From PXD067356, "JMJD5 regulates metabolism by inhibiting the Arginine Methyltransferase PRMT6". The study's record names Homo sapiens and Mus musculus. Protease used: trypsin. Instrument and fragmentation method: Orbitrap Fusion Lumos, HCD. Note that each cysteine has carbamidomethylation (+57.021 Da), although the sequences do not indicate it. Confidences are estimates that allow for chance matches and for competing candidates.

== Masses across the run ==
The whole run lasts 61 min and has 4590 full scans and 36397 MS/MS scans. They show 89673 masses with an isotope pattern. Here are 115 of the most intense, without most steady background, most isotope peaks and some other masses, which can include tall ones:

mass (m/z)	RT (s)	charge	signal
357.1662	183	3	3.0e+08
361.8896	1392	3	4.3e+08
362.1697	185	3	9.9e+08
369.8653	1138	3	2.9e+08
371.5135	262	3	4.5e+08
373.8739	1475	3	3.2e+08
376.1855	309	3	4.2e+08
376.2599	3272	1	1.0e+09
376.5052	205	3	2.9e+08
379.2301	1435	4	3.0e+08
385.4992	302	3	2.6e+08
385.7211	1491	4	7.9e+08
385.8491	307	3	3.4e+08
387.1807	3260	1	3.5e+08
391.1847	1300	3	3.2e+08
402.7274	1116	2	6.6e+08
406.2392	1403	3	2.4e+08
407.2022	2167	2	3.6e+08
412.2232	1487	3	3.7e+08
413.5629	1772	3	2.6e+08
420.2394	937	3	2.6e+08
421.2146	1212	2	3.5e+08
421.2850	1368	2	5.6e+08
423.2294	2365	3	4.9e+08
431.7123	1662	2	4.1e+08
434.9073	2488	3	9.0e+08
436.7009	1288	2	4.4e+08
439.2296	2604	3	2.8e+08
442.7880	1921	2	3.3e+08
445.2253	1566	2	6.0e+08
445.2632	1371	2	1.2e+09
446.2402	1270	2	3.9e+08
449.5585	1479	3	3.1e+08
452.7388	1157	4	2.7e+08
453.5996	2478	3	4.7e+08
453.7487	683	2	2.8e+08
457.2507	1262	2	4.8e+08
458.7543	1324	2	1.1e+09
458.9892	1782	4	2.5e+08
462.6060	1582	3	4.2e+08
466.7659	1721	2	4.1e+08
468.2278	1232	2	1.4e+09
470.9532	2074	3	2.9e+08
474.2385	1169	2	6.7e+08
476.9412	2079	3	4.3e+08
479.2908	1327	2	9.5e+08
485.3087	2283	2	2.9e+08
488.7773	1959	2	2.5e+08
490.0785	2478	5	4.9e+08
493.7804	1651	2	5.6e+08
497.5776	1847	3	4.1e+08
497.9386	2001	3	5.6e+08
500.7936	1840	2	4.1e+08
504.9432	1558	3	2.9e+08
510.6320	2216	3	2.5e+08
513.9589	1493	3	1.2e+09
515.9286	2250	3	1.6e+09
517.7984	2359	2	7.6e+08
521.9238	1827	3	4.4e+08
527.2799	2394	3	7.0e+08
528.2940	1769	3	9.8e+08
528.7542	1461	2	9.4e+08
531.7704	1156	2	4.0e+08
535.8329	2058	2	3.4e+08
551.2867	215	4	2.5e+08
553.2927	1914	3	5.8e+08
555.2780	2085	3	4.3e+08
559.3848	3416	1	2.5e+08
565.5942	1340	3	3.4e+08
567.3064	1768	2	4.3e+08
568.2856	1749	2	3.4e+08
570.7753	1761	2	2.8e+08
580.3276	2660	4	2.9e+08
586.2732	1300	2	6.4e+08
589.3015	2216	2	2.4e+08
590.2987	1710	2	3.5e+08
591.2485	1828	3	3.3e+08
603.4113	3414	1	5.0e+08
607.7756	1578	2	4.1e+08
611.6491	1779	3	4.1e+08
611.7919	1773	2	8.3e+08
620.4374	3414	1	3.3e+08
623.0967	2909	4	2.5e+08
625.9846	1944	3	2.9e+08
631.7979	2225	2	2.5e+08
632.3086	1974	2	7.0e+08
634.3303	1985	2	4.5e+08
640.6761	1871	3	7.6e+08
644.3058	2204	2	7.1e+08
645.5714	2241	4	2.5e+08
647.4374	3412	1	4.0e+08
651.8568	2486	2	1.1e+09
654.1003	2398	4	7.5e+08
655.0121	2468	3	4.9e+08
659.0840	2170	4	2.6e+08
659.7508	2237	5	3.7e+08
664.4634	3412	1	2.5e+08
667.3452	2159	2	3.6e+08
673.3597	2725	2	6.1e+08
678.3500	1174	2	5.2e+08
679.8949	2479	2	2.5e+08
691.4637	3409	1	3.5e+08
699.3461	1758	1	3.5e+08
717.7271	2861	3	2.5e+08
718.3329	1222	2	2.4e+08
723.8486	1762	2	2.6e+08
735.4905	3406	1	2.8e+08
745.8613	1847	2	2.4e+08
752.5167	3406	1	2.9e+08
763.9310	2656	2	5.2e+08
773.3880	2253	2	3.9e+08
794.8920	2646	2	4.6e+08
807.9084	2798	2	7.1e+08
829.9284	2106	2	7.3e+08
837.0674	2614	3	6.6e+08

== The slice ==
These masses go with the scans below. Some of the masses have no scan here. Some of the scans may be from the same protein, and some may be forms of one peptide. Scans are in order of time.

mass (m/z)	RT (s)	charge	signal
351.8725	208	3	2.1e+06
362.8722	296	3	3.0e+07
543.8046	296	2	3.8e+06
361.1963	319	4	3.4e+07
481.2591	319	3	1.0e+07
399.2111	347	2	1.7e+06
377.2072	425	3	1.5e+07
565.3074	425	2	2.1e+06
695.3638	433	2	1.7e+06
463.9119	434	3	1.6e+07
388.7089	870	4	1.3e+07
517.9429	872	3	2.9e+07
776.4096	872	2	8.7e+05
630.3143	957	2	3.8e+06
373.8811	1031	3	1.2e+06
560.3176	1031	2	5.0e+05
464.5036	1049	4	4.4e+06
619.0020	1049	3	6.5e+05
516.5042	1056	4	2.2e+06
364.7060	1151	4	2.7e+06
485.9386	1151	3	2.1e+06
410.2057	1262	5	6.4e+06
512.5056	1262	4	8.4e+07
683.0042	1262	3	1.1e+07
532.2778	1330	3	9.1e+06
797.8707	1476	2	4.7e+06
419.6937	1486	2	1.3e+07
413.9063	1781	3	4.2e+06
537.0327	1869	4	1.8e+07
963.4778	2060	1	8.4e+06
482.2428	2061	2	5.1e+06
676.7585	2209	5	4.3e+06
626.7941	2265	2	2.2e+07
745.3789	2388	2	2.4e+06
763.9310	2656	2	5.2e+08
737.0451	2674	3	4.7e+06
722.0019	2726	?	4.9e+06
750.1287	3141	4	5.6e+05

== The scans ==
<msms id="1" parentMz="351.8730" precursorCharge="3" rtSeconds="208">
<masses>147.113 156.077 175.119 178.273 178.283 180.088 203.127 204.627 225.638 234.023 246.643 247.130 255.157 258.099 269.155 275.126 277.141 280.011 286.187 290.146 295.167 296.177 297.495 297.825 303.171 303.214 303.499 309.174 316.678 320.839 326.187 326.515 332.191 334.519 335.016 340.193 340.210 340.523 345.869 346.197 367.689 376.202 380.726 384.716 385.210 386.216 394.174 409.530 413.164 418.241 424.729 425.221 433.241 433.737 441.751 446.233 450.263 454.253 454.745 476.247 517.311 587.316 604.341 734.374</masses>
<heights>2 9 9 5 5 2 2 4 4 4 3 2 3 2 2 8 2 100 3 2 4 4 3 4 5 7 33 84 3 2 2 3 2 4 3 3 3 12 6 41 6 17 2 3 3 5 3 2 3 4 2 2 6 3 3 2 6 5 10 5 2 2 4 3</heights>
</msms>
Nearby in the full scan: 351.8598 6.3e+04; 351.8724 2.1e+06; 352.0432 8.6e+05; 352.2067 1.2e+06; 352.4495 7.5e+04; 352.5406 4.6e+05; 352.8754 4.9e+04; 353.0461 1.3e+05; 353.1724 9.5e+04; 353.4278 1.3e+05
Call: HRRSVDRK
Confidence in the match: 0.99
Ion assignments:
147.113,y1
225.638,b3²⁺
269.155,b4²⁺
277.141,b2-NH3
286.187,y2-NH3
303.214,y2
345.869,p-H2O³⁺
346.197,p-NH3³⁺
367.689,b6-NH3²⁺
376.202,b6²⁺
380.726,y6²⁺
418.241,y3
433.241,b3-NH3
454.253,b7²⁺
517.311,y4
587.316,y5-NH3
604.341,y5
734.374,b6-NH3

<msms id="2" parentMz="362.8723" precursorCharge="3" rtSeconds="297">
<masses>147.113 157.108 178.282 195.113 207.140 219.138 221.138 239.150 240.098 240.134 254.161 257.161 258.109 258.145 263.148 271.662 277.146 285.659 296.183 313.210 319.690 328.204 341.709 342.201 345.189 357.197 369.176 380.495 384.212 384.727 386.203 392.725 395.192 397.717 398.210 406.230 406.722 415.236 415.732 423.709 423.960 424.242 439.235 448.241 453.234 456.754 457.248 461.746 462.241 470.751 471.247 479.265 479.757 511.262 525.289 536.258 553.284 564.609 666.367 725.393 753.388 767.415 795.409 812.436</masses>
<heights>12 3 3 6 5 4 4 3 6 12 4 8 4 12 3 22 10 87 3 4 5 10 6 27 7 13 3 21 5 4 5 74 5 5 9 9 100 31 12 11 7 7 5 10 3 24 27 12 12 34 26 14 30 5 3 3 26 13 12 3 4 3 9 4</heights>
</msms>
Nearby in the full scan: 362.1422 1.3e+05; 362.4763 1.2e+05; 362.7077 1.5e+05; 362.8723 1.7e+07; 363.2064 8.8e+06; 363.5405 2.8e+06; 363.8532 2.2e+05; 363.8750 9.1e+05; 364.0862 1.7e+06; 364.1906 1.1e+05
Call: RRQEIEQK
Confidence in the match: 0.99
Ion assignments:
147.113,y1
157.108,b2²⁺
221.138,b3²⁺
240.098,int QE-H2O
257.161,y2-H2O
258.109,int QE
258.145,y2-NH3
277.146,b4-NH3²⁺
285.659,b4²⁺
296.183,b2-NH3
313.210,b2
342.201,b5²⁺
357.197,p-NH3³⁺
386.203,y3-H2O
397.717,b6-H2O²⁺
398.210,b6-NH3²⁺
406.722,b6²⁺
424.242,b3-NH3
461.746,b7-H2O²⁺
462.241,b7-NH3²⁺
470.751,b7²⁺
553.284,b4-NH3
666.367,b5-NH3
795.409,b6-NH3
812.436,b6

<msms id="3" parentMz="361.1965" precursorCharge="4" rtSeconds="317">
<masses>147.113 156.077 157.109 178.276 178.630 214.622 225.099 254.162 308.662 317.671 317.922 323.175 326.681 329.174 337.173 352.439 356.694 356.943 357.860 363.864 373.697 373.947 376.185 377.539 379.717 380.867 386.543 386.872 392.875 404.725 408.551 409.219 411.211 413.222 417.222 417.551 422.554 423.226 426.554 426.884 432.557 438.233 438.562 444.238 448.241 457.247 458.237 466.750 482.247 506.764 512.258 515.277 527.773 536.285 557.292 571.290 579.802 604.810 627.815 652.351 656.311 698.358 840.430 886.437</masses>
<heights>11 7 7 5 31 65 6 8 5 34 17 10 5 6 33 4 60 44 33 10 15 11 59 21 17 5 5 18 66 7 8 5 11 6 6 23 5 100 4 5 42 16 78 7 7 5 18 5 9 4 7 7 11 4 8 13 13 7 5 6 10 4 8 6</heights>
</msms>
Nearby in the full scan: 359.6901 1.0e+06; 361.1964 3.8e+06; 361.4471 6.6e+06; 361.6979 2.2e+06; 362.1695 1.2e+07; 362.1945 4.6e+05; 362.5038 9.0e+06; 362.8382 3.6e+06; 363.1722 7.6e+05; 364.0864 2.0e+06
Call: RRDTSGLERSHK
Confidence in the match: 0.99
Ion assignments:
147.113,y1
157.109,b2²⁺
214.622,b3²⁺
308.662,b5²⁺
337.173,b6²⁺
356.694,p-H2O⁴⁺
356.943,p-NH3⁴⁺
357.860,b9³⁺
386.872,b10³⁺
404.725,y7-H2O²⁺
411.211,b3-NH3
432.557,b11³⁺
448.241,y8-H2O²⁺
457.247,y8²⁺
458.237,b8²⁺
512.258,b4-NH3
527.773,b9-NH3²⁺
536.285,b9²⁺
571.290,b10-NH3²⁺
579.802,b10²⁺
656.311,b6-NH3

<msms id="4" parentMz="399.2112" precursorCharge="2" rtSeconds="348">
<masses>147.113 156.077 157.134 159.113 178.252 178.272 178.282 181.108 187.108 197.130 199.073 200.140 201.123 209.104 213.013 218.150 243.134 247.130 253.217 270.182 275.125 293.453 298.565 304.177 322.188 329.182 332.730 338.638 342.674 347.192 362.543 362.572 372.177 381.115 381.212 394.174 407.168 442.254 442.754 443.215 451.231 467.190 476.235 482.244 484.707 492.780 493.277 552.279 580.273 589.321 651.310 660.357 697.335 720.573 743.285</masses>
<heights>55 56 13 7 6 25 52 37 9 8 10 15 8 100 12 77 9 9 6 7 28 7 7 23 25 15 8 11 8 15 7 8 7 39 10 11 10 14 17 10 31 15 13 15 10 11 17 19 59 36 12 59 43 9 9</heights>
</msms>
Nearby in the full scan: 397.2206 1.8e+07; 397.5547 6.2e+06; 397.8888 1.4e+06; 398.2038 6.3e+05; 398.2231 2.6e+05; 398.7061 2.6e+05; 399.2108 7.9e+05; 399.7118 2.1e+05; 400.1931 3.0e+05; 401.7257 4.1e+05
Call: HAIEEAK
Confidence in the match: 0.99
Ion assignments:
147.113,y1
181.108,a2
200.140,y2-H2O
201.123,y2-NH3
209.104,b2
218.150,y2
243.134,int IE
304.177,b3-H2O
322.188,b3
329.182,y3-H2O
347.192,y3
372.177,int IEE
443.215,int AIEE
451.231,b4
476.235,y4
552.279,a5
580.273,b5
589.321,y5
651.310,b6
660.357,y6

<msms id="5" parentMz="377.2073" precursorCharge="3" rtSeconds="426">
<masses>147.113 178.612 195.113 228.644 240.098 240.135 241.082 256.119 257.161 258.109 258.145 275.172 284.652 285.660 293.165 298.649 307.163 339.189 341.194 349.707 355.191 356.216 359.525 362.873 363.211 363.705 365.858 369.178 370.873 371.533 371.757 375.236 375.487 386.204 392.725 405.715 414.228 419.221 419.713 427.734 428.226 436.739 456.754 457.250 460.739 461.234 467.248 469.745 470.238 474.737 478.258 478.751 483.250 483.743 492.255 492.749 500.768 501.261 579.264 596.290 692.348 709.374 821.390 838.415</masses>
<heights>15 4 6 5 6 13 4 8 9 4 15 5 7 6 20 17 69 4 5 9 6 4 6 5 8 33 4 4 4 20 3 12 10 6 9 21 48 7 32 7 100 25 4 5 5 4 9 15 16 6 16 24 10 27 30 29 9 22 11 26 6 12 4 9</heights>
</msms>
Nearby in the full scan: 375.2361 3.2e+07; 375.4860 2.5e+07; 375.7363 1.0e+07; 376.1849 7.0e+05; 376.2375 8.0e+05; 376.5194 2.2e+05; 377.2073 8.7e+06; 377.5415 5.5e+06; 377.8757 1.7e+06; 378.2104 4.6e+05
Compared with scan 2, this peptide measures about 43.01 Da heavier. Shared peaks include that scan's y1. Shifted by that mass, divided by the ion's charge: scan 2's b2 to 356.216, b2²⁺ to 178.612, b4²⁺ to 307.163, b5²⁺ to 363.705, b6²⁺ to 428.226.
Call: [+43.0058]-RRQEIEQK
Confidence in the match: 0.85
Other candidates: other - 0.15
Ion assignments:
147.113,y1
178.612,b2²⁺
240.098,int QE-H2O
257.161,y2-H2O
258.109,int QE
258.145,y2-NH3
275.172,y2
298.649,b4-NH3²⁺
307.163,b4²⁺
339.189,b2-NH3
355.191,b5-NH3²⁺
356.216,b2
363.705,b5²⁺
371.533,p-NH3³⁺
386.204,y3-H2O
419.221,b6-H2O²⁺
419.713,b6-NH3²⁺
428.226,b6²⁺
456.754,y7-H2O²⁺
467.248,b3-NH3
483.250,b7-H2O²⁺
483.743,b7-NH3²⁺
492.255,b7²⁺
596.290,b4-NH3
709.374,b5-NH3
838.415,b6-NH3

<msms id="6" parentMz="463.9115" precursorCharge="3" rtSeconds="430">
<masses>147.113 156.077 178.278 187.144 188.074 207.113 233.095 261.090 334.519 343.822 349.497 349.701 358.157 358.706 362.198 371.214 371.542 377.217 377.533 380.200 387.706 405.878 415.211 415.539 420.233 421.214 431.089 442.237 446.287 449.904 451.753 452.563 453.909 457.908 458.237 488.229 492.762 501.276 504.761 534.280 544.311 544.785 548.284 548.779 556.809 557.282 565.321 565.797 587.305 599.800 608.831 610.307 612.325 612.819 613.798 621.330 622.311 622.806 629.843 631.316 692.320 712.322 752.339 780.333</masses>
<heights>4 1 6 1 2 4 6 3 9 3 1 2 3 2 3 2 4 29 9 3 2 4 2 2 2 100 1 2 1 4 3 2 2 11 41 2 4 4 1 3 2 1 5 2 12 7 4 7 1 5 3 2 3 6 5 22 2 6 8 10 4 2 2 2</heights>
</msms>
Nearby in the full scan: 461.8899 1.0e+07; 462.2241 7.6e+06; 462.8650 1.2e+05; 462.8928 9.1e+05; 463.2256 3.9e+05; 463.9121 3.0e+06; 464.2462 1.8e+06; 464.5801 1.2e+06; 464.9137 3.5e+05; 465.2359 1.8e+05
Call: MEARPRRQSMK
Confidence in the match: 0.90
Ion assignments:
147.113,y1
233.095,a2
261.090,b2
377.217,y9³⁺
420.233,y10³⁺
451.753,y7²⁺
457.908,p-H2O³⁺
458.237,p-NH3³⁺
488.229,b4
504.761,b8-NH3²⁺
556.809,y9-NH3²⁺
565.321,y9²⁺
613.798,b10-NH3²⁺
621.330,y10-NH3²⁺
622.311,b10²⁺
629.843,y10²⁺

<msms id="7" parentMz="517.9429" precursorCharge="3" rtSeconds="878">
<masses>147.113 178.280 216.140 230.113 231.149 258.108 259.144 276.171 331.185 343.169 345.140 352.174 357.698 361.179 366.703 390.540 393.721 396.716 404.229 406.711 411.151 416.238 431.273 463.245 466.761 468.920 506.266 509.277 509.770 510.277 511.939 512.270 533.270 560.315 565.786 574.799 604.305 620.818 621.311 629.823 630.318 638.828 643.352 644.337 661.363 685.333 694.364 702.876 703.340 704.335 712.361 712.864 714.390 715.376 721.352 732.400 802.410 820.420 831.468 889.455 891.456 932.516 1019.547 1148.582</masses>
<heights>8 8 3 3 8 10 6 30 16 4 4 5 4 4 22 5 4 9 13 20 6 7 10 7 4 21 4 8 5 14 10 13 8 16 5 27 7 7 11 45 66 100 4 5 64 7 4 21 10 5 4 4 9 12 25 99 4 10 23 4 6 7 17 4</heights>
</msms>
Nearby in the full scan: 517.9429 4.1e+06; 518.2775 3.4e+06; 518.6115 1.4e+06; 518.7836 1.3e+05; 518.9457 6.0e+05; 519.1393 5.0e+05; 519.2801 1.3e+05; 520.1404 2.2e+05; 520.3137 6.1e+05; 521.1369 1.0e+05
Call: FKQESTVATERQK
Confidence in the match: 0.99
Ion assignments:
147.113,y1
216.140,y3²⁺
230.113,int QE-CO
258.108,int QE
259.144,b2-NH3
276.171,b2
331.185,y5²⁺
345.140,int QES
352.174,b6-H2O²⁺
357.698,y6-H2O²⁺
361.179,b6²⁺
366.703,y6²⁺
404.229,b3
416.238,y7²⁺
431.273,y3
466.761,y8²⁺
468.920,y12³⁺
510.277,y9²⁺
511.939,p-H2O³⁺
512.270,p-NH3³⁺
533.270,b4
560.315,y4
574.799,y10²⁺
629.823,y11-H2O²⁺
630.318,b11-H2O²⁺
638.828,y11²⁺
643.352,y5-H2O
644.337,y5-NH3
661.363,y5
702.876,y12²⁺
703.340,b6-H2O
714.390,y6-H2O
715.376,y6-NH3
721.352,b6
732.400,y6
802.410,b7-H2O
820.420,b7
831.468,y7
891.456,b8
932.516,y8
1019.547,y9
1148.582,y10

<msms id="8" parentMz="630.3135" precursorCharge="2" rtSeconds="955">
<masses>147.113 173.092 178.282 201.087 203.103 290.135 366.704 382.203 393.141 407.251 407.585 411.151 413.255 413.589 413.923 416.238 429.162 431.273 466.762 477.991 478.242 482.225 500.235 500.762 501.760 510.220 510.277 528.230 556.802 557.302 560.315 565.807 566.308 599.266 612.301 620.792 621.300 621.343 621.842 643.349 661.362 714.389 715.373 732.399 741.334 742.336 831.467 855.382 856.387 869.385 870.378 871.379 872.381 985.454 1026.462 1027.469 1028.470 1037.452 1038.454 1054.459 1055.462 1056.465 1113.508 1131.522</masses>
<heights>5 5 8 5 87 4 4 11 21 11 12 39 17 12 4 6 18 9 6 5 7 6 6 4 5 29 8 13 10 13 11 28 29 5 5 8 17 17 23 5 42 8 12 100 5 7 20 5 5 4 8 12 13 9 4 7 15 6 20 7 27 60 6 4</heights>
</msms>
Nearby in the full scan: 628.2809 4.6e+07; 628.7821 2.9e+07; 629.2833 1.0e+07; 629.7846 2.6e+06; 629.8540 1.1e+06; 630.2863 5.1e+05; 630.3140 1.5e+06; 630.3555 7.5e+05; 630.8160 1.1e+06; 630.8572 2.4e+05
Relative to scan 7, this peptide measures about 292.19 Da lighter. The peaks in common include that scan's y4, y5, y6, y6²⁺, y7, y7²⁺, y8²⁺ and y9²⁺. Shifted by that mass: scan 7's b6 to 429.162 (b4 here), b7 to 528.230 (b5 here), b8 to 599.266 (b6 here).
Call: [-17.0265]-QESTVATERQK
Confidence in the match: 0.99
Ion assignments:
147.113,y1
366.704,y6²⁺
411.151,b4-H2O
416.238,y7²⁺
429.162,b4
431.273,y3
466.762,y8²⁺
500.235,a5
501.760,y9-NH3²⁺
510.220,b5-H2O
510.277,y9²⁺
528.230,b5
560.315,y4
599.266,b6
643.349,y5-H2O
661.362,y5
714.389,y6-H2O
715.373,y6-NH3
732.399,y6
831.467,y7
985.454,b9
1113.508,b10

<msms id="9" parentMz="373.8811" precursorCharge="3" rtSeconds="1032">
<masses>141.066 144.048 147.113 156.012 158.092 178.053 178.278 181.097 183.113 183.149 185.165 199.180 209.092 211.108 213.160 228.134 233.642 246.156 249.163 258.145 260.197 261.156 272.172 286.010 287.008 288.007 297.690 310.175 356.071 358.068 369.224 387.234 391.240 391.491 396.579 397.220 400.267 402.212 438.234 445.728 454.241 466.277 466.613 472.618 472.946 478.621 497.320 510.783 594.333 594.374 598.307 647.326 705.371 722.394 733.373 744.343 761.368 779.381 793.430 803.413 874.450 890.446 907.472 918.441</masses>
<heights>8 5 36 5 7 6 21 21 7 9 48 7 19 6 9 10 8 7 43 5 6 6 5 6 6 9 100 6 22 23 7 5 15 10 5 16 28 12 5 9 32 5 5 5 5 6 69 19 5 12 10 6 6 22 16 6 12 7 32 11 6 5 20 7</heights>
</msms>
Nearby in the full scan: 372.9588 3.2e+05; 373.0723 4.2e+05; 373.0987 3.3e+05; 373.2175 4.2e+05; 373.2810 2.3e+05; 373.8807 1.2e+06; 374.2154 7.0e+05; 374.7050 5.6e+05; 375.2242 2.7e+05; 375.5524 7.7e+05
Call: VLNAQRAGYK
Confidence in the match: 0.99
Ion assignments:
147.113,y1
185.165,a2
211.108,y4-NH3²⁺
213.160,b2
310.175,y2
397.220,y7²⁺
438.234,y4
445.728,y8-NH3²⁺
454.241,y8²⁺
510.783,y9²⁺
594.333,y5
705.371,y6-NH3
722.394,y6
793.430,y7
890.446,y8-NH3
907.472,y8

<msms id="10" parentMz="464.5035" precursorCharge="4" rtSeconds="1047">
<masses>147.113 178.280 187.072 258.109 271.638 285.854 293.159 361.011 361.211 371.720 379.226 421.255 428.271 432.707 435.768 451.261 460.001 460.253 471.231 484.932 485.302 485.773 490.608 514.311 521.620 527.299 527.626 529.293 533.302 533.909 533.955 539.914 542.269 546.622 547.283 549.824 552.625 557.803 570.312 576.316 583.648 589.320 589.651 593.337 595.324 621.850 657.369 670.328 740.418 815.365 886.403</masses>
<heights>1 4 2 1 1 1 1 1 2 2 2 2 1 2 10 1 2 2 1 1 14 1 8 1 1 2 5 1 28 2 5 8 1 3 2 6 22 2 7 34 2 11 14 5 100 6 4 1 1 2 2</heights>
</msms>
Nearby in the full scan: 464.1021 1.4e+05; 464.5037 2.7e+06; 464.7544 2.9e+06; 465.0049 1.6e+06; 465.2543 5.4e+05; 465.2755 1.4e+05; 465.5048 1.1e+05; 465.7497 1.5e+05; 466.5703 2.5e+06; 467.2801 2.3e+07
Call: AGEQRAGSEVISRGGPRK
Confidence in the match: 0.99
Ion assignments:
147.113,y1
187.072,int GE
258.109,b3
271.638,b5²⁺
379.226,y7²⁺
435.768,y8²⁺
460.001,p-H2O⁴⁺
460.253,p-H2O⁴⁺+i
471.231,int GEQR
485.302,y9²⁺
514.311,y5
533.302,y15³⁺
542.269,b5
549.824,y10²⁺
576.316,y16³⁺
593.337,y11²⁺
595.324,y17³⁺
621.850,y12²⁺
657.369,y13²⁺
670.328,b7
740.418,y7-NH3
886.403,b9

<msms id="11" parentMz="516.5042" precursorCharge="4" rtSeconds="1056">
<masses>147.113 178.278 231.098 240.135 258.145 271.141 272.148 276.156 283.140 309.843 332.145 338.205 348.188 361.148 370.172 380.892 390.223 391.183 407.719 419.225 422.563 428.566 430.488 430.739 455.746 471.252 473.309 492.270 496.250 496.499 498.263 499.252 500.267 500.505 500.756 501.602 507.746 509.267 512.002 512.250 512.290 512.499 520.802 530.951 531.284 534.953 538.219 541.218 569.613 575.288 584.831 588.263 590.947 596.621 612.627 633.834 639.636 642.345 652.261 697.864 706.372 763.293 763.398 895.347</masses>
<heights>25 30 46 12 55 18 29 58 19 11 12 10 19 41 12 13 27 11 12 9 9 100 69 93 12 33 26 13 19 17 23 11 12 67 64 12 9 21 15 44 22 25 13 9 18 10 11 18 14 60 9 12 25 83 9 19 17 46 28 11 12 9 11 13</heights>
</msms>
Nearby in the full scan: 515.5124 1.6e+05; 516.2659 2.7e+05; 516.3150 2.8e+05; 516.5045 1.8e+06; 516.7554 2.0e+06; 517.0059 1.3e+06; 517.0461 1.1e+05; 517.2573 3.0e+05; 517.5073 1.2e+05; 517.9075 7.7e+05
Call: ERTRRDLIQDQNM[+15.9949]DEK
Confidence in the match: 0.99
Ion assignments:
147.113,y1
258.145,y2-H2O
272.148,b6³⁺
276.156,y2
309.843,b7³⁺
370.172,b3-NH3
390.223,b9³⁺
391.183,y3
407.719,b6²⁺
428.566,b10³⁺
455.746,b7-NH3²⁺
471.252,b11³⁺
500.505,p-CH4SO⁴⁺
500.756,p-CH4SO⁴⁺+i
509.267,b12³⁺
512.002,p-H2O⁴⁺
512.250,p-NH3⁴⁺
512.290,b8-NH3²⁺
512.499,p-NH3⁴⁺+i
520.802,b8²⁺
538.219,y4
584.831,b9²⁺
588.263,y5-CH4SO
596.621,b14³⁺
633.834,b10-NH3²⁺
639.636,b15³⁺
642.345,b10²⁺
652.261,y5
697.864,b11-NH3²⁺
706.372,b11²⁺
763.293,y6-NH3
763.398,b12²⁺
895.347,y7

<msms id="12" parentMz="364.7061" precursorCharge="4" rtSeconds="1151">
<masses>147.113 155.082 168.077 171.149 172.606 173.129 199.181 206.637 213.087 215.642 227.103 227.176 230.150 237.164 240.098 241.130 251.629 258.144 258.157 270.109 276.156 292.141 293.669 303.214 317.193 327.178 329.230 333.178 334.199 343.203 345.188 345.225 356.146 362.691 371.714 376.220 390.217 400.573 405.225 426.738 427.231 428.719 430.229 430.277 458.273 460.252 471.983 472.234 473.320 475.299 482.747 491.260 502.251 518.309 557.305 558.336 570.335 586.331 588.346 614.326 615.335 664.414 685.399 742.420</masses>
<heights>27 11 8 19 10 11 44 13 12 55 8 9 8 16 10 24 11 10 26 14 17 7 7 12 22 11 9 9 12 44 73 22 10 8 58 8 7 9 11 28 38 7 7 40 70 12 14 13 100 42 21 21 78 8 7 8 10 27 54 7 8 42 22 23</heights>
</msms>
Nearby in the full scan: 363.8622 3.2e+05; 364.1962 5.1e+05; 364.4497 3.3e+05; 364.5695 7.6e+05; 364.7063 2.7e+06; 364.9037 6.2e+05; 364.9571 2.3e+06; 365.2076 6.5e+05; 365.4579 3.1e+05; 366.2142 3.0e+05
Call: TRSLQQGPDGLRK
Confidence in the match: 0.99
Ion assignments:
147.113,y1
155.082,int GP
213.087,int PD
237.164,y4²⁺
241.130,b2-NH3
258.157,b2
270.109,int GPD
293.669,b5²⁺
303.214,y2
317.193,a3
327.178,b3-H2O
334.199,y6-H2O²⁺
343.203,y6²⁺
345.188,b3
371.714,y7²⁺
426.738,y8-H2O²⁺
427.231,y8-NH3²⁺
430.277,a4
458.273,b4
473.320,y4
491.260,y9-NH3²⁺
558.336,a5
570.335,y5-H2O
586.331,b5
588.346,y5
685.399,y6
742.420,y7

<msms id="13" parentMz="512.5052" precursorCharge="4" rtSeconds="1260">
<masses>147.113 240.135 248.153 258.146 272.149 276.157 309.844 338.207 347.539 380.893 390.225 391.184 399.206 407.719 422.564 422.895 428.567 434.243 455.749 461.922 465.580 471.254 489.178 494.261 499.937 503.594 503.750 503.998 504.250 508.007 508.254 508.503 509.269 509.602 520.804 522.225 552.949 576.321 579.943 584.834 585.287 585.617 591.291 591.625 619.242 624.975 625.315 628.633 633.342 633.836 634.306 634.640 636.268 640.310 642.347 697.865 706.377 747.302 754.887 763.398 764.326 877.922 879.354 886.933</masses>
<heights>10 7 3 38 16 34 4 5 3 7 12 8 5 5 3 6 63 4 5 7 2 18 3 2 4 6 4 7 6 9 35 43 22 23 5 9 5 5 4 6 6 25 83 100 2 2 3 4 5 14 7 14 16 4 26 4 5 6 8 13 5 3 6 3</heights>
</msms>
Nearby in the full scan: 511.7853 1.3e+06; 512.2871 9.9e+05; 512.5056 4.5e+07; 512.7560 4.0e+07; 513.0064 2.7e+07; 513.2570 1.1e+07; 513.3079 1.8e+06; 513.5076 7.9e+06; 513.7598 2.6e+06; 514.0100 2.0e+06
Relative to scan 11, the neutral mass is about 16.00 Da lighter. Shared peaks include that scan's b10³⁺, b11²⁺, b11³⁺, b12²⁺, b12³⁺, y1, y2 and y3. Moved by the same mass, divided by the ion's charge: that scan's b14³⁺ to 591.291, b15³⁺ to 634.306, y4 to 522.225, y5 to 636.268, y7 to 879.354.
Call: ERTRRDLIQDQNMDEK
Confidence in the match: 0.99
Ion assignments:
147.113,y1
258.146,y2-H2O
276.157,y2
309.844,b7³⁺
347.539,b8³⁺
390.225,b9³⁺
391.184,y3
399.206,b6-NH3²⁺
407.719,b6²⁺
428.567,b10³⁺
455.749,b7-NH3²⁺
471.254,b11³⁺
489.178,int DQNM
508.007,p-H2O⁴⁺
508.254,p-NH3⁴⁺
508.503,p-NH3⁴⁺+i
509.269,b12³⁺
509.602,b12³⁺+i
520.804,b8²⁺
522.225,y4
552.949,b13³⁺
576.321,b9-NH3²⁺
584.834,b9²⁺
591.291,b14³⁺
591.625,b14³⁺+i
619.242,y5-NH3
633.342,b10-H2O²⁺
633.836,b10-NH3²⁺
634.306,b15³⁺
634.640,b15³⁺+i
636.268,y5
642.347,b10²⁺
697.865,b11-NH3²⁺
706.377,b11²⁺
747.302,y6-NH3
754.887,b12-NH3²⁺
763.398,b12²⁺
764.326,y6
877.922,b14-NH3²⁺
879.354,y7

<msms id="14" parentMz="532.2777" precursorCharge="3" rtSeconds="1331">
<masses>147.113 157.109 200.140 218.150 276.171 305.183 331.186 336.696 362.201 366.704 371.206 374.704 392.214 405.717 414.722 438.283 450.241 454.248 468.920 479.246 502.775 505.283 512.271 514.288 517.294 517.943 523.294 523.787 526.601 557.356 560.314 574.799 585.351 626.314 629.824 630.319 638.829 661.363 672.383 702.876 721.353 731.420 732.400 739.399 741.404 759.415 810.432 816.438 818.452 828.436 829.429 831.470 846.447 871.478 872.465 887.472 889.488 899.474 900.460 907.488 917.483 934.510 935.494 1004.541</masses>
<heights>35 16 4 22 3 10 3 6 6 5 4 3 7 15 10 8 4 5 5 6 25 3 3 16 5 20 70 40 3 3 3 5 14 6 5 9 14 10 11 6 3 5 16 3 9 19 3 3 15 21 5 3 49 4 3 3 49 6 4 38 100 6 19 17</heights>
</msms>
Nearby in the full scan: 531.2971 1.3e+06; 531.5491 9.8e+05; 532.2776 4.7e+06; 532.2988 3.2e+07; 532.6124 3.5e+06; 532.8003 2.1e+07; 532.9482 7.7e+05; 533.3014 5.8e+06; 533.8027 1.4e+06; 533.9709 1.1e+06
Call: [+43.0058]-FKQESTVATERQK
Confidence in the match: 0.40
Other candidates: other - 0.60
Ion assignments:
147.113,y1
331.186,y5²⁺
366.704,y6²⁺
468.920,y12³⁺
526.601,p-NH3³⁺
560.314,y4
574.799,y10²⁺
629.824,y11-H2O²⁺
630.319,y11-NH3²⁺
638.829,y11²⁺
661.363,y5
702.876,y12²⁺
732.400,y6
831.470,y7

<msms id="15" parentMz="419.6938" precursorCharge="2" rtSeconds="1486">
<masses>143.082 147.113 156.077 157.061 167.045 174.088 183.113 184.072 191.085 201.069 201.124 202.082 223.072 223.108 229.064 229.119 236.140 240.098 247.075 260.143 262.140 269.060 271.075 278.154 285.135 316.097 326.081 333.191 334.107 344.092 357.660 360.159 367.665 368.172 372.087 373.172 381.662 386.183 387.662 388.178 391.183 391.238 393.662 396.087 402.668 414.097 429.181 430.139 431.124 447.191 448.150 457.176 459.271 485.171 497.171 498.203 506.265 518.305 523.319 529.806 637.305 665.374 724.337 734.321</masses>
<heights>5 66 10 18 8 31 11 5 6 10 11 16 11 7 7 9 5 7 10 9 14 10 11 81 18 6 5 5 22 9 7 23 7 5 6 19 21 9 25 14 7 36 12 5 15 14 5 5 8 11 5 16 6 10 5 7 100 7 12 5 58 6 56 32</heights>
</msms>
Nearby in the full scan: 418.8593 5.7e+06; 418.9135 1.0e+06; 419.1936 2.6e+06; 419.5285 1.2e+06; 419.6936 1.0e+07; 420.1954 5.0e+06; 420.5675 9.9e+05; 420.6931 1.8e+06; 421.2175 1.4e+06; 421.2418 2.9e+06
Call: NSMDIMK
Confidence in the match: 0.99
Ion assignments:
147.113,y1
174.088,a2
184.072,b2-H2O
201.124,int DI-CO
202.082,b2
229.119,int DI
247.075,int MD
260.143,y2-H2O
278.154,y2
316.097,b3-NH3
334.107,int SMD
360.159,int MDI
391.238,y3
430.139,b4-H2O
431.124,b4-NH3
447.191,int SMDI
448.150,b4
506.265,y4
637.305,y5
724.337,y6

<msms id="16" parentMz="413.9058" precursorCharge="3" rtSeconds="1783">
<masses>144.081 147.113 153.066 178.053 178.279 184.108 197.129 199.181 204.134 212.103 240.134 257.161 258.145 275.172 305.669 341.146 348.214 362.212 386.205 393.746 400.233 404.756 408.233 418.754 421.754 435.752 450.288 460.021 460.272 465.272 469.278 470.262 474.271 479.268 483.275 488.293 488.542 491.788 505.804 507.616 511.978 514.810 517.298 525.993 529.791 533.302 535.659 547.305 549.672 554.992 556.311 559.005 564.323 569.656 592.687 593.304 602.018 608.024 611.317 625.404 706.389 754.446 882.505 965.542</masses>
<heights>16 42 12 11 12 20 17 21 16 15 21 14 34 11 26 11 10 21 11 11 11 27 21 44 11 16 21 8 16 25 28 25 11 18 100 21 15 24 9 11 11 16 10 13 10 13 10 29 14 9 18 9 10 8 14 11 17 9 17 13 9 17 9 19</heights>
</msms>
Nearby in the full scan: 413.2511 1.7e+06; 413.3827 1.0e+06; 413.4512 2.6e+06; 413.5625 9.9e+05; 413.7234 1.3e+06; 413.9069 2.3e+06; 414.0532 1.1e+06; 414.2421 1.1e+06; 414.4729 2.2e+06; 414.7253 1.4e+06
Call: QTE[-18.0106]LRLLEQK
Confidence in the match: 0.55
Other candidates: QT[-18.0106]ELRLLEQK - 0.35
Ion assignments (top candidate):
147.113,y1
212.103,b2-H2O
257.161,y2-H2O
258.145,y2-NH3
275.172,y2
305.669,b5²⁺
341.146,b3
362.212,b6²⁺
386.205,y3-H2O
393.746,y6²⁺
408.233,p-NH3³⁺
418.754,b7²⁺
450.288,y7²⁺
474.271,b8-H2O²⁺
483.275,b8²⁺
505.804,y8²⁺
517.298,y4
547.305,b9²⁺
593.304,b5-NH3
706.389,b6-NH3
965.542,b8

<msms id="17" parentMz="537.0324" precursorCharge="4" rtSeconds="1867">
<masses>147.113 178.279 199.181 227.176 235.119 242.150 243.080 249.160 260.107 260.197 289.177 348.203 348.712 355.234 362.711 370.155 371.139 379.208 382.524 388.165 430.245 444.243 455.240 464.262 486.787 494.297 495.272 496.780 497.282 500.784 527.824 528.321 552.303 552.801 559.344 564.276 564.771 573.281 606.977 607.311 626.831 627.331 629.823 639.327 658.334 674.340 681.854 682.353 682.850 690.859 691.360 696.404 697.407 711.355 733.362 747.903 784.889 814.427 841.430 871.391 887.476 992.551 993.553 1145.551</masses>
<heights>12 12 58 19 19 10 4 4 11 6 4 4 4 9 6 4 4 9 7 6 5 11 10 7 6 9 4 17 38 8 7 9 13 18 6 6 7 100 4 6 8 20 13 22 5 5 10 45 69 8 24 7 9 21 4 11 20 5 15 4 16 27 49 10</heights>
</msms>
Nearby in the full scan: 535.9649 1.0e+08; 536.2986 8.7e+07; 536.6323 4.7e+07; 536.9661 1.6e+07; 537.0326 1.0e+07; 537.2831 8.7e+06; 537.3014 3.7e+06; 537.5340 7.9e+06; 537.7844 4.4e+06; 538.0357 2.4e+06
Call: TKPHLFYIPGRMCPATQK
Confidence in the match: 0.90
Ion assignments:
147.113,y1
289.177,b5²⁺
348.203,int PHL
362.711,b6²⁺
382.524,y10³⁺
444.243,b7²⁺
464.262,b4
495.272,int PHLF
500.784,b8²⁺
564.276,y10-H2O²⁺
564.771,y10-NH3²⁺
573.281,y10²⁺
606.977,y15³⁺
607.311,y15³⁺+i
629.823,y11²⁺
639.327,y16³⁺
658.334,int PHLFY
711.355,y12²⁺
784.889,y13²⁺
841.430,y14²⁺
887.476,b7
1145.551,y10
Probable co-eluting peptide: LLQMQPAQHGEIIK, 3+, precursor 535.96. Ions: b2 227.176, y2 260.197, b3 355.234, y5 559.344, y6 696.404, y9 992.551

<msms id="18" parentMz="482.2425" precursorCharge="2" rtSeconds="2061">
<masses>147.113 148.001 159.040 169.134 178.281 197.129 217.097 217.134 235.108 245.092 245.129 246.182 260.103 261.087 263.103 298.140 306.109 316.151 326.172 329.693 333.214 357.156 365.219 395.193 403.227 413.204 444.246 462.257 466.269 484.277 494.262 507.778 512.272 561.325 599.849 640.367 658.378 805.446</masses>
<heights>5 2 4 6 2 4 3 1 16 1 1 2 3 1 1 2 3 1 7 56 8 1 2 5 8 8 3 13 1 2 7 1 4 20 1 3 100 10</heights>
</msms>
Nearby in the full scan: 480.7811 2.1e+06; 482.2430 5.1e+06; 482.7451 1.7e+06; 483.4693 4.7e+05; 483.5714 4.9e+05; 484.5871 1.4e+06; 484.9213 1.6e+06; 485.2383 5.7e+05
Call: [+43.0058]-DFPVESVK
Confidence in the match: 0.90
Ion assignments:
147.113,y1
159.040,b1
169.134,int PV-CO
197.129,int PV
217.134,int FP-CO
245.129,int FP
246.182,y2
298.140,int VES-H2O
306.109,b2
316.151,int VES
326.172,int PVE
329.693,y6²⁺
333.214,y3
403.227,y7²⁺
413.204,int PVES
444.246,y4-H2O
462.257,y4
512.272,int PVESV
561.325,y5
640.367,y6-H2O
658.378,y6
805.446,y7

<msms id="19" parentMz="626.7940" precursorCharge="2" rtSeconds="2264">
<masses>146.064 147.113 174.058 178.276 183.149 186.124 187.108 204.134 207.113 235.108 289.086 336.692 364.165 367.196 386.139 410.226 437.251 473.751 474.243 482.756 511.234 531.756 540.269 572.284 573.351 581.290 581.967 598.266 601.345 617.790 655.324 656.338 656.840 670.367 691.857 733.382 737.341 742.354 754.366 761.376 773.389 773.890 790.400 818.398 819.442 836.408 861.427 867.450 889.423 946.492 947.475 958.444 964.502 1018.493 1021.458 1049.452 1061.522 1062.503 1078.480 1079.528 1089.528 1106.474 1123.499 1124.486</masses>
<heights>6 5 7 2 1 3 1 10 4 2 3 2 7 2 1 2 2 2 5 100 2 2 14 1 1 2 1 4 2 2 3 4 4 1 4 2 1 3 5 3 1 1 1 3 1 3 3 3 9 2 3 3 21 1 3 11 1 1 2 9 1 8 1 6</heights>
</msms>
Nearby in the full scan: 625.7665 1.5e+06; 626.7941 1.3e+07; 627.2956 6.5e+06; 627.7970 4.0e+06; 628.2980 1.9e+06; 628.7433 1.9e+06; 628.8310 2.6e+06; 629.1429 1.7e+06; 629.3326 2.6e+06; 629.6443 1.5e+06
Call: [+42.0106]-MDPIRSFCGK
Confidence in the match: 0.99
Ion assignments:
146.064,a1
147.113,y1
174.058,b1
186.124,y2-H2O
187.108,y2-NH3
204.134,y2
207.113,int SF-CO
235.108,int SF
289.086,b2
364.165,y3
386.139,b3
473.751,y8-H2O²⁺
474.243,y8-NH3²⁺
482.756,y8²⁺
511.234,y4
531.756,y9-NH3²⁺
540.269,y9²⁺
598.266,y5
601.345,int PIRSF
617.790,p-H2O²⁺
655.324,b5
737.341,y6-NH3
742.354,b6
754.366,y6
761.376,int PIRSFC
861.427,a7
867.450,y7
889.423,b7
946.492,y8-H2O
947.475,y8-NH3
964.502,y8
1021.458,a8
1049.452,b8
1061.522,y9-H2O
1062.503,y9-NH3
1078.480,a9
1079.528,y9
1106.474,b9

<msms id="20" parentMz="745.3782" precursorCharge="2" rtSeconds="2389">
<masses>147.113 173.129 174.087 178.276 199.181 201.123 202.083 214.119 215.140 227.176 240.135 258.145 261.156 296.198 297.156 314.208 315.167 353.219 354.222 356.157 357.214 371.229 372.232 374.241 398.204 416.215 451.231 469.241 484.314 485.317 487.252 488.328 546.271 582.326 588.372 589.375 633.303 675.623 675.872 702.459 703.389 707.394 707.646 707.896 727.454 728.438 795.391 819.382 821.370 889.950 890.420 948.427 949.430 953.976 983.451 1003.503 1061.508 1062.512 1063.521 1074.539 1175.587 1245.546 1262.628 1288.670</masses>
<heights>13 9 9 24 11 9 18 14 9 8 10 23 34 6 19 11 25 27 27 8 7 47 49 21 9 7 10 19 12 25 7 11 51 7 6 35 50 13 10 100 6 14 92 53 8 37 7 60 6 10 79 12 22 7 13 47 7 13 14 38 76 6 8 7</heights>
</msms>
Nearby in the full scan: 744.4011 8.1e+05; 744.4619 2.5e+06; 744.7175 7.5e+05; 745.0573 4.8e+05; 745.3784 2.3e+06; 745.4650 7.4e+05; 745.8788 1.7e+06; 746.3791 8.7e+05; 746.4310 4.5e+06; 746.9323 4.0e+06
Call: NSITALAWSPNGMK
Confidence in the match: 0.99
Ion assignments:
147.113,y1
174.087,a2
202.083,b2
297.156,b3-H2O
315.167,b3
356.157,int SPNG
357.214,int TALA
398.204,b4-H2O
416.215,b4
469.241,b5-H2O
487.252,b5
546.271,y5
582.326,b6-H2O
633.303,y6
819.382,y7
890.420,y8
1003.503,y9
1074.539,y10
1175.587,y11
1288.670,y12

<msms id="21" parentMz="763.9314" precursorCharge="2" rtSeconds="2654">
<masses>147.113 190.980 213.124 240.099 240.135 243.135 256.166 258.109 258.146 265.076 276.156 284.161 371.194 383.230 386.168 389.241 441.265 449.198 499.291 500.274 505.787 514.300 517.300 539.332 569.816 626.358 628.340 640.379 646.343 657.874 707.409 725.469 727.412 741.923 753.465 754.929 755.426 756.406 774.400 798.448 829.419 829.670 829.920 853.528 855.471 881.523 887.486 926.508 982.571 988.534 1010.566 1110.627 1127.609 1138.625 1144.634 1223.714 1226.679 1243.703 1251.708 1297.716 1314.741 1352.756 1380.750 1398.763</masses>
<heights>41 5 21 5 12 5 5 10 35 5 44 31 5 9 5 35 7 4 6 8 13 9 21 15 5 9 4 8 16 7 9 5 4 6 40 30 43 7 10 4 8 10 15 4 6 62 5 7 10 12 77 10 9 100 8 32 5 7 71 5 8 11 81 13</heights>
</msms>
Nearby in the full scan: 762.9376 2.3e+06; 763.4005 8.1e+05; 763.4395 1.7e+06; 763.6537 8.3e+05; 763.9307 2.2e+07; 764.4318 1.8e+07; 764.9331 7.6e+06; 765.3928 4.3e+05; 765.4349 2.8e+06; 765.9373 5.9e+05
Call: [+42.0106]-AVAVRTLQEQLEK
Confidence in the match: 0.99
Ion assignments:
147.113,y1
213.124,b2
240.099,int QE-H2O
243.135,int LE
256.166,a3
258.109,int QE
258.146,y2-H2O
276.156,y2
284.161,b3
371.194,int LQE
383.230,b4
386.168,int QEQ
389.241,y3
441.265,b8²⁺
499.291,y4-H2O
500.274,y4-NH3
505.787,b9²⁺
517.300,y4
539.332,b5
569.816,b10²⁺
626.358,b11²⁺
640.379,b6
646.343,y5
657.874,y11²⁺
707.409,y12²⁺
725.469,a7
753.465,b7
754.929,p-H2O²⁺
755.426,p-NH3²⁺
774.400,y6
853.528,a8
881.523,b8
887.486,y7
982.571,a9
988.534,y8
1010.566,b9
1110.627,a10
1127.609,y9-NH3
1138.625,b10
1144.634,y9
1223.714,a11
1226.679,y10-NH3
1243.703,y10
1251.708,b11
1297.716,y11-NH3
1314.741,y11
1352.756,a12
1380.750,b12

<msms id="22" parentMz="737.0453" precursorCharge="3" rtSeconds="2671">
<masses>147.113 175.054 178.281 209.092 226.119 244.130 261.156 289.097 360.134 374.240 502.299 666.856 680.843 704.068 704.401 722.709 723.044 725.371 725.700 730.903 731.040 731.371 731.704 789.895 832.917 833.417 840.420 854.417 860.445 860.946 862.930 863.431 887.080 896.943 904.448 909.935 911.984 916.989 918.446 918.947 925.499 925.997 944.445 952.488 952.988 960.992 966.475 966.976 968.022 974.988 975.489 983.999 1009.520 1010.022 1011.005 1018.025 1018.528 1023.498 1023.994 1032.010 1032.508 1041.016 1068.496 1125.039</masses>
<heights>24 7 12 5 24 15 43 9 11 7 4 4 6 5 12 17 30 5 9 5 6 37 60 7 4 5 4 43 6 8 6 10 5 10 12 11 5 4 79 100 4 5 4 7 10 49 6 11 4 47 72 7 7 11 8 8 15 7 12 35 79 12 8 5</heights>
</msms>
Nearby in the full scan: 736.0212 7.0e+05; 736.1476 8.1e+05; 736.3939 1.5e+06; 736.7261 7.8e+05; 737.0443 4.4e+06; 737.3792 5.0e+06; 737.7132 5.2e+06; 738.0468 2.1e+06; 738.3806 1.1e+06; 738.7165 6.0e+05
Call: [+43.0058]-MNALFEGRRIEFAEQINK
Confidence in the match: 0.80
Other candidates: other - 0.20
Ion assignments:
147.113,y1
175.054,b1
244.130,y2-NH3
261.156,y2
289.097,b2
360.134,b3
374.240,y3
502.299,y4
680.843,b11²⁺
730.903,y12²⁺
731.040,p-H2O³⁺
731.371,p-NH3³⁺
731.704,p-NH3³⁺+i
789.895,b13²⁺
854.417,b14²⁺
860.445,y14-NH3²⁺
860.946,y14-NH3²⁺+i
909.935,b15-NH3²⁺
916.989,y15-NH3²⁺
918.446,b15²⁺
918.947,b15²⁺+i
925.499,y15²⁺
925.997,y15²⁺+i
944.445,b8-H2O
966.475,b16-NH3²⁺
966.976,b16-NH3²⁺+i
974.988,b16²⁺
975.489,b16²⁺+i
1009.520,y17-NH3²⁺
1010.022,y17-NH3²⁺+i
1023.498,b17-NH3²⁺
1023.994,b17-NH3²⁺+i
1032.010,b17²⁺
1032.508,b17²⁺+i

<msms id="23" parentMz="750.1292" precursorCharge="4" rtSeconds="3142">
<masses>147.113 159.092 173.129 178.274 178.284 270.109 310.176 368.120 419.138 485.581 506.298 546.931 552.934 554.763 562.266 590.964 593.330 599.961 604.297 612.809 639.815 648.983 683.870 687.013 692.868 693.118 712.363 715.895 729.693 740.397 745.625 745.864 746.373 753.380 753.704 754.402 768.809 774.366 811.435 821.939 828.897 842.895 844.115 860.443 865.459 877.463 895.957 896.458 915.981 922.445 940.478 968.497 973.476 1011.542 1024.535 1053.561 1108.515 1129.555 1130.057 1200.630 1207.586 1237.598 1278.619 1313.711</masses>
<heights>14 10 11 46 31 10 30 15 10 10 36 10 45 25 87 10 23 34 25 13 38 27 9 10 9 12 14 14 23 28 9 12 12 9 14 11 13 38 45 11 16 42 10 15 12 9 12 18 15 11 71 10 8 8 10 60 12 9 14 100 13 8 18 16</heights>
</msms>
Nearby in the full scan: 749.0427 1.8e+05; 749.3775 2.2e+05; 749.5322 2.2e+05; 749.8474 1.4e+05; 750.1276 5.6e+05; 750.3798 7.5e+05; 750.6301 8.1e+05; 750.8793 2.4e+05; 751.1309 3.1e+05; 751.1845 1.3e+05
Call: DDHTSRPLWVAPDGHIFLEAFSPVYK
Confidence in the match: 0.99
Ion assignments:
147.113,y1
159.092,Imm-W
270.109,int PDG
310.176,y2
368.120,b3
506.298,y4
554.763,b9²⁺
562.266,b15³⁺
593.330,y5
599.961,b16³⁺
604.297,b10²⁺
639.815,b11²⁺
648.983,b17³⁺
729.693,b19³⁺
740.397,y6
745.625,p-H2O⁴⁺
754.402,y13²⁺
774.366,b14²⁺
811.435,y7
842.895,b15²⁺
860.443,y15²⁺
877.463,y23³⁺
895.957,y16²⁺
896.458,y16²⁺+i
922.445,b8
940.478,y8
1053.561,y9
1108.515,b9
1129.555,b20²⁺
1130.057,b20²⁺+i
1200.630,y10
1207.586,b10
1237.598,b22-H2O²⁺
1278.619,b11
1313.711,y11

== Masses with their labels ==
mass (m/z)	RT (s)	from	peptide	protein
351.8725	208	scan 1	HRRSVDRK	PNN
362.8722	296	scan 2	RRQEIEQK	PNN
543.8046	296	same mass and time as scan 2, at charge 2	RRQEIEQK	PNN
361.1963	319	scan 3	RRDTSGLERSHK	PNN
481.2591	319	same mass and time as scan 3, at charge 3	RRDTSGLERSHK	PNN
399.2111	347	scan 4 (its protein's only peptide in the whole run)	HAIEEAK	CCNL2 (rests on one peptide)
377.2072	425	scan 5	[+43.0058]-RRQEIEQK	PNN
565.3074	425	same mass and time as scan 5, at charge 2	[+43.0058]-RRQEIEQK	PNN
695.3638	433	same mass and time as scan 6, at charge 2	MEARPRRQSMK	PNN
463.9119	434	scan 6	MEARPRRQSMK	PNN
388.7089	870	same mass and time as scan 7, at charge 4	FKQESTVATERQK	PNN
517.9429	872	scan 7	FKQESTVATERQK	PNN
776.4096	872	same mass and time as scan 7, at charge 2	FKQESTVATERQK	PNN
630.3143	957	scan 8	[-17.0265]-QESTVATERQK	PNN
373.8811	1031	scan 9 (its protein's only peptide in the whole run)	VLNAQRAGYK	RNF13 (rests on one peptide)
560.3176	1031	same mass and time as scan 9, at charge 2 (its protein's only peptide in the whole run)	VLNAQRAGYK	RNF13 (rests on one peptide)
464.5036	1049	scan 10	AGEQRAGSEVISRGGPRK	TRIOBP
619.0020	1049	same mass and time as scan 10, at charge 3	AGEQRAGSEVISRGGPRK	TRIOBP
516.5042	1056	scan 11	ERTRRDLIQDQNM[+15.9949]DEK	PNN
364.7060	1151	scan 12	TRSLQQGPDGLRK	TRIOBP
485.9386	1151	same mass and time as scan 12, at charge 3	TRSLQQGPDGLRK	TRIOBP
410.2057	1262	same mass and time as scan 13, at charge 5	ERTRRDLIQDQNMDEK	PNN
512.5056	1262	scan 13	ERTRRDLIQDQNMDEK	PNN
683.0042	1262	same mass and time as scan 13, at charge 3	ERTRRDLIQDQNMDEK	PNN
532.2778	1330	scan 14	[+43.0058]-FKQESTVATERQK (only a guess)	PNN, if the peptide is right
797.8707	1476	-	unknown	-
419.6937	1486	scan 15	NSMDIMK	SKA3
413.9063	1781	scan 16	QTE[-18.0106]LRLLEQK (site uncertain)	PNN
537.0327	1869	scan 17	TKPHLFYIPGRMCPATQK	PNN
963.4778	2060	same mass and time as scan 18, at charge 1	[+43.0058]-DFPVESVK	PNN
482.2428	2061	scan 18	[+43.0058]-DFPVESVK	PNN
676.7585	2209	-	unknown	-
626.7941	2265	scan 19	[+42.0106]-MDPIRSFCGK	SKA3
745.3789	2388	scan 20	NSITALAWSPNGMK	TECPR2
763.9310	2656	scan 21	[+42.0106]-AVAVRTLQEQLEK	PNN
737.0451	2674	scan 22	[+43.0058]-MNALFEGRRIEFAEQINK (uncertain)	PNN, if the peptide is right
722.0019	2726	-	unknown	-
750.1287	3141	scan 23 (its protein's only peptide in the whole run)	DDHTSRPLWVAPDGHIFLEAFSPVYK	ERCC3 (rests on one peptide)

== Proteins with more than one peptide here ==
- Scans 1, 2, 3, 5, 6, 7, 8, 11, 13, 16, 17, 18 and 21: 11 peptides of Pinin (PNN, Q9H307). These scans cover residues 2-14, 122-137, 156-176, 203-212, 237-254, 281-291, 529-536 and 646-665 of its 717 residues. Scans 14 and 22 may belong here too.
- Scans 10 and 12: 2 peptides of TRIO and F-actin-binding protein (TRIOBP, Q9H2D6). These scans cover residues 1918-1935 and 2177-2189 of its 2365 residues.
- Scans 15 and 19: 2 peptides of Spindle and kinetochore-associated protein 3 (SKA3, Q8IX90). These scans cover residues 1-10 and 86-92 of its 412 residues.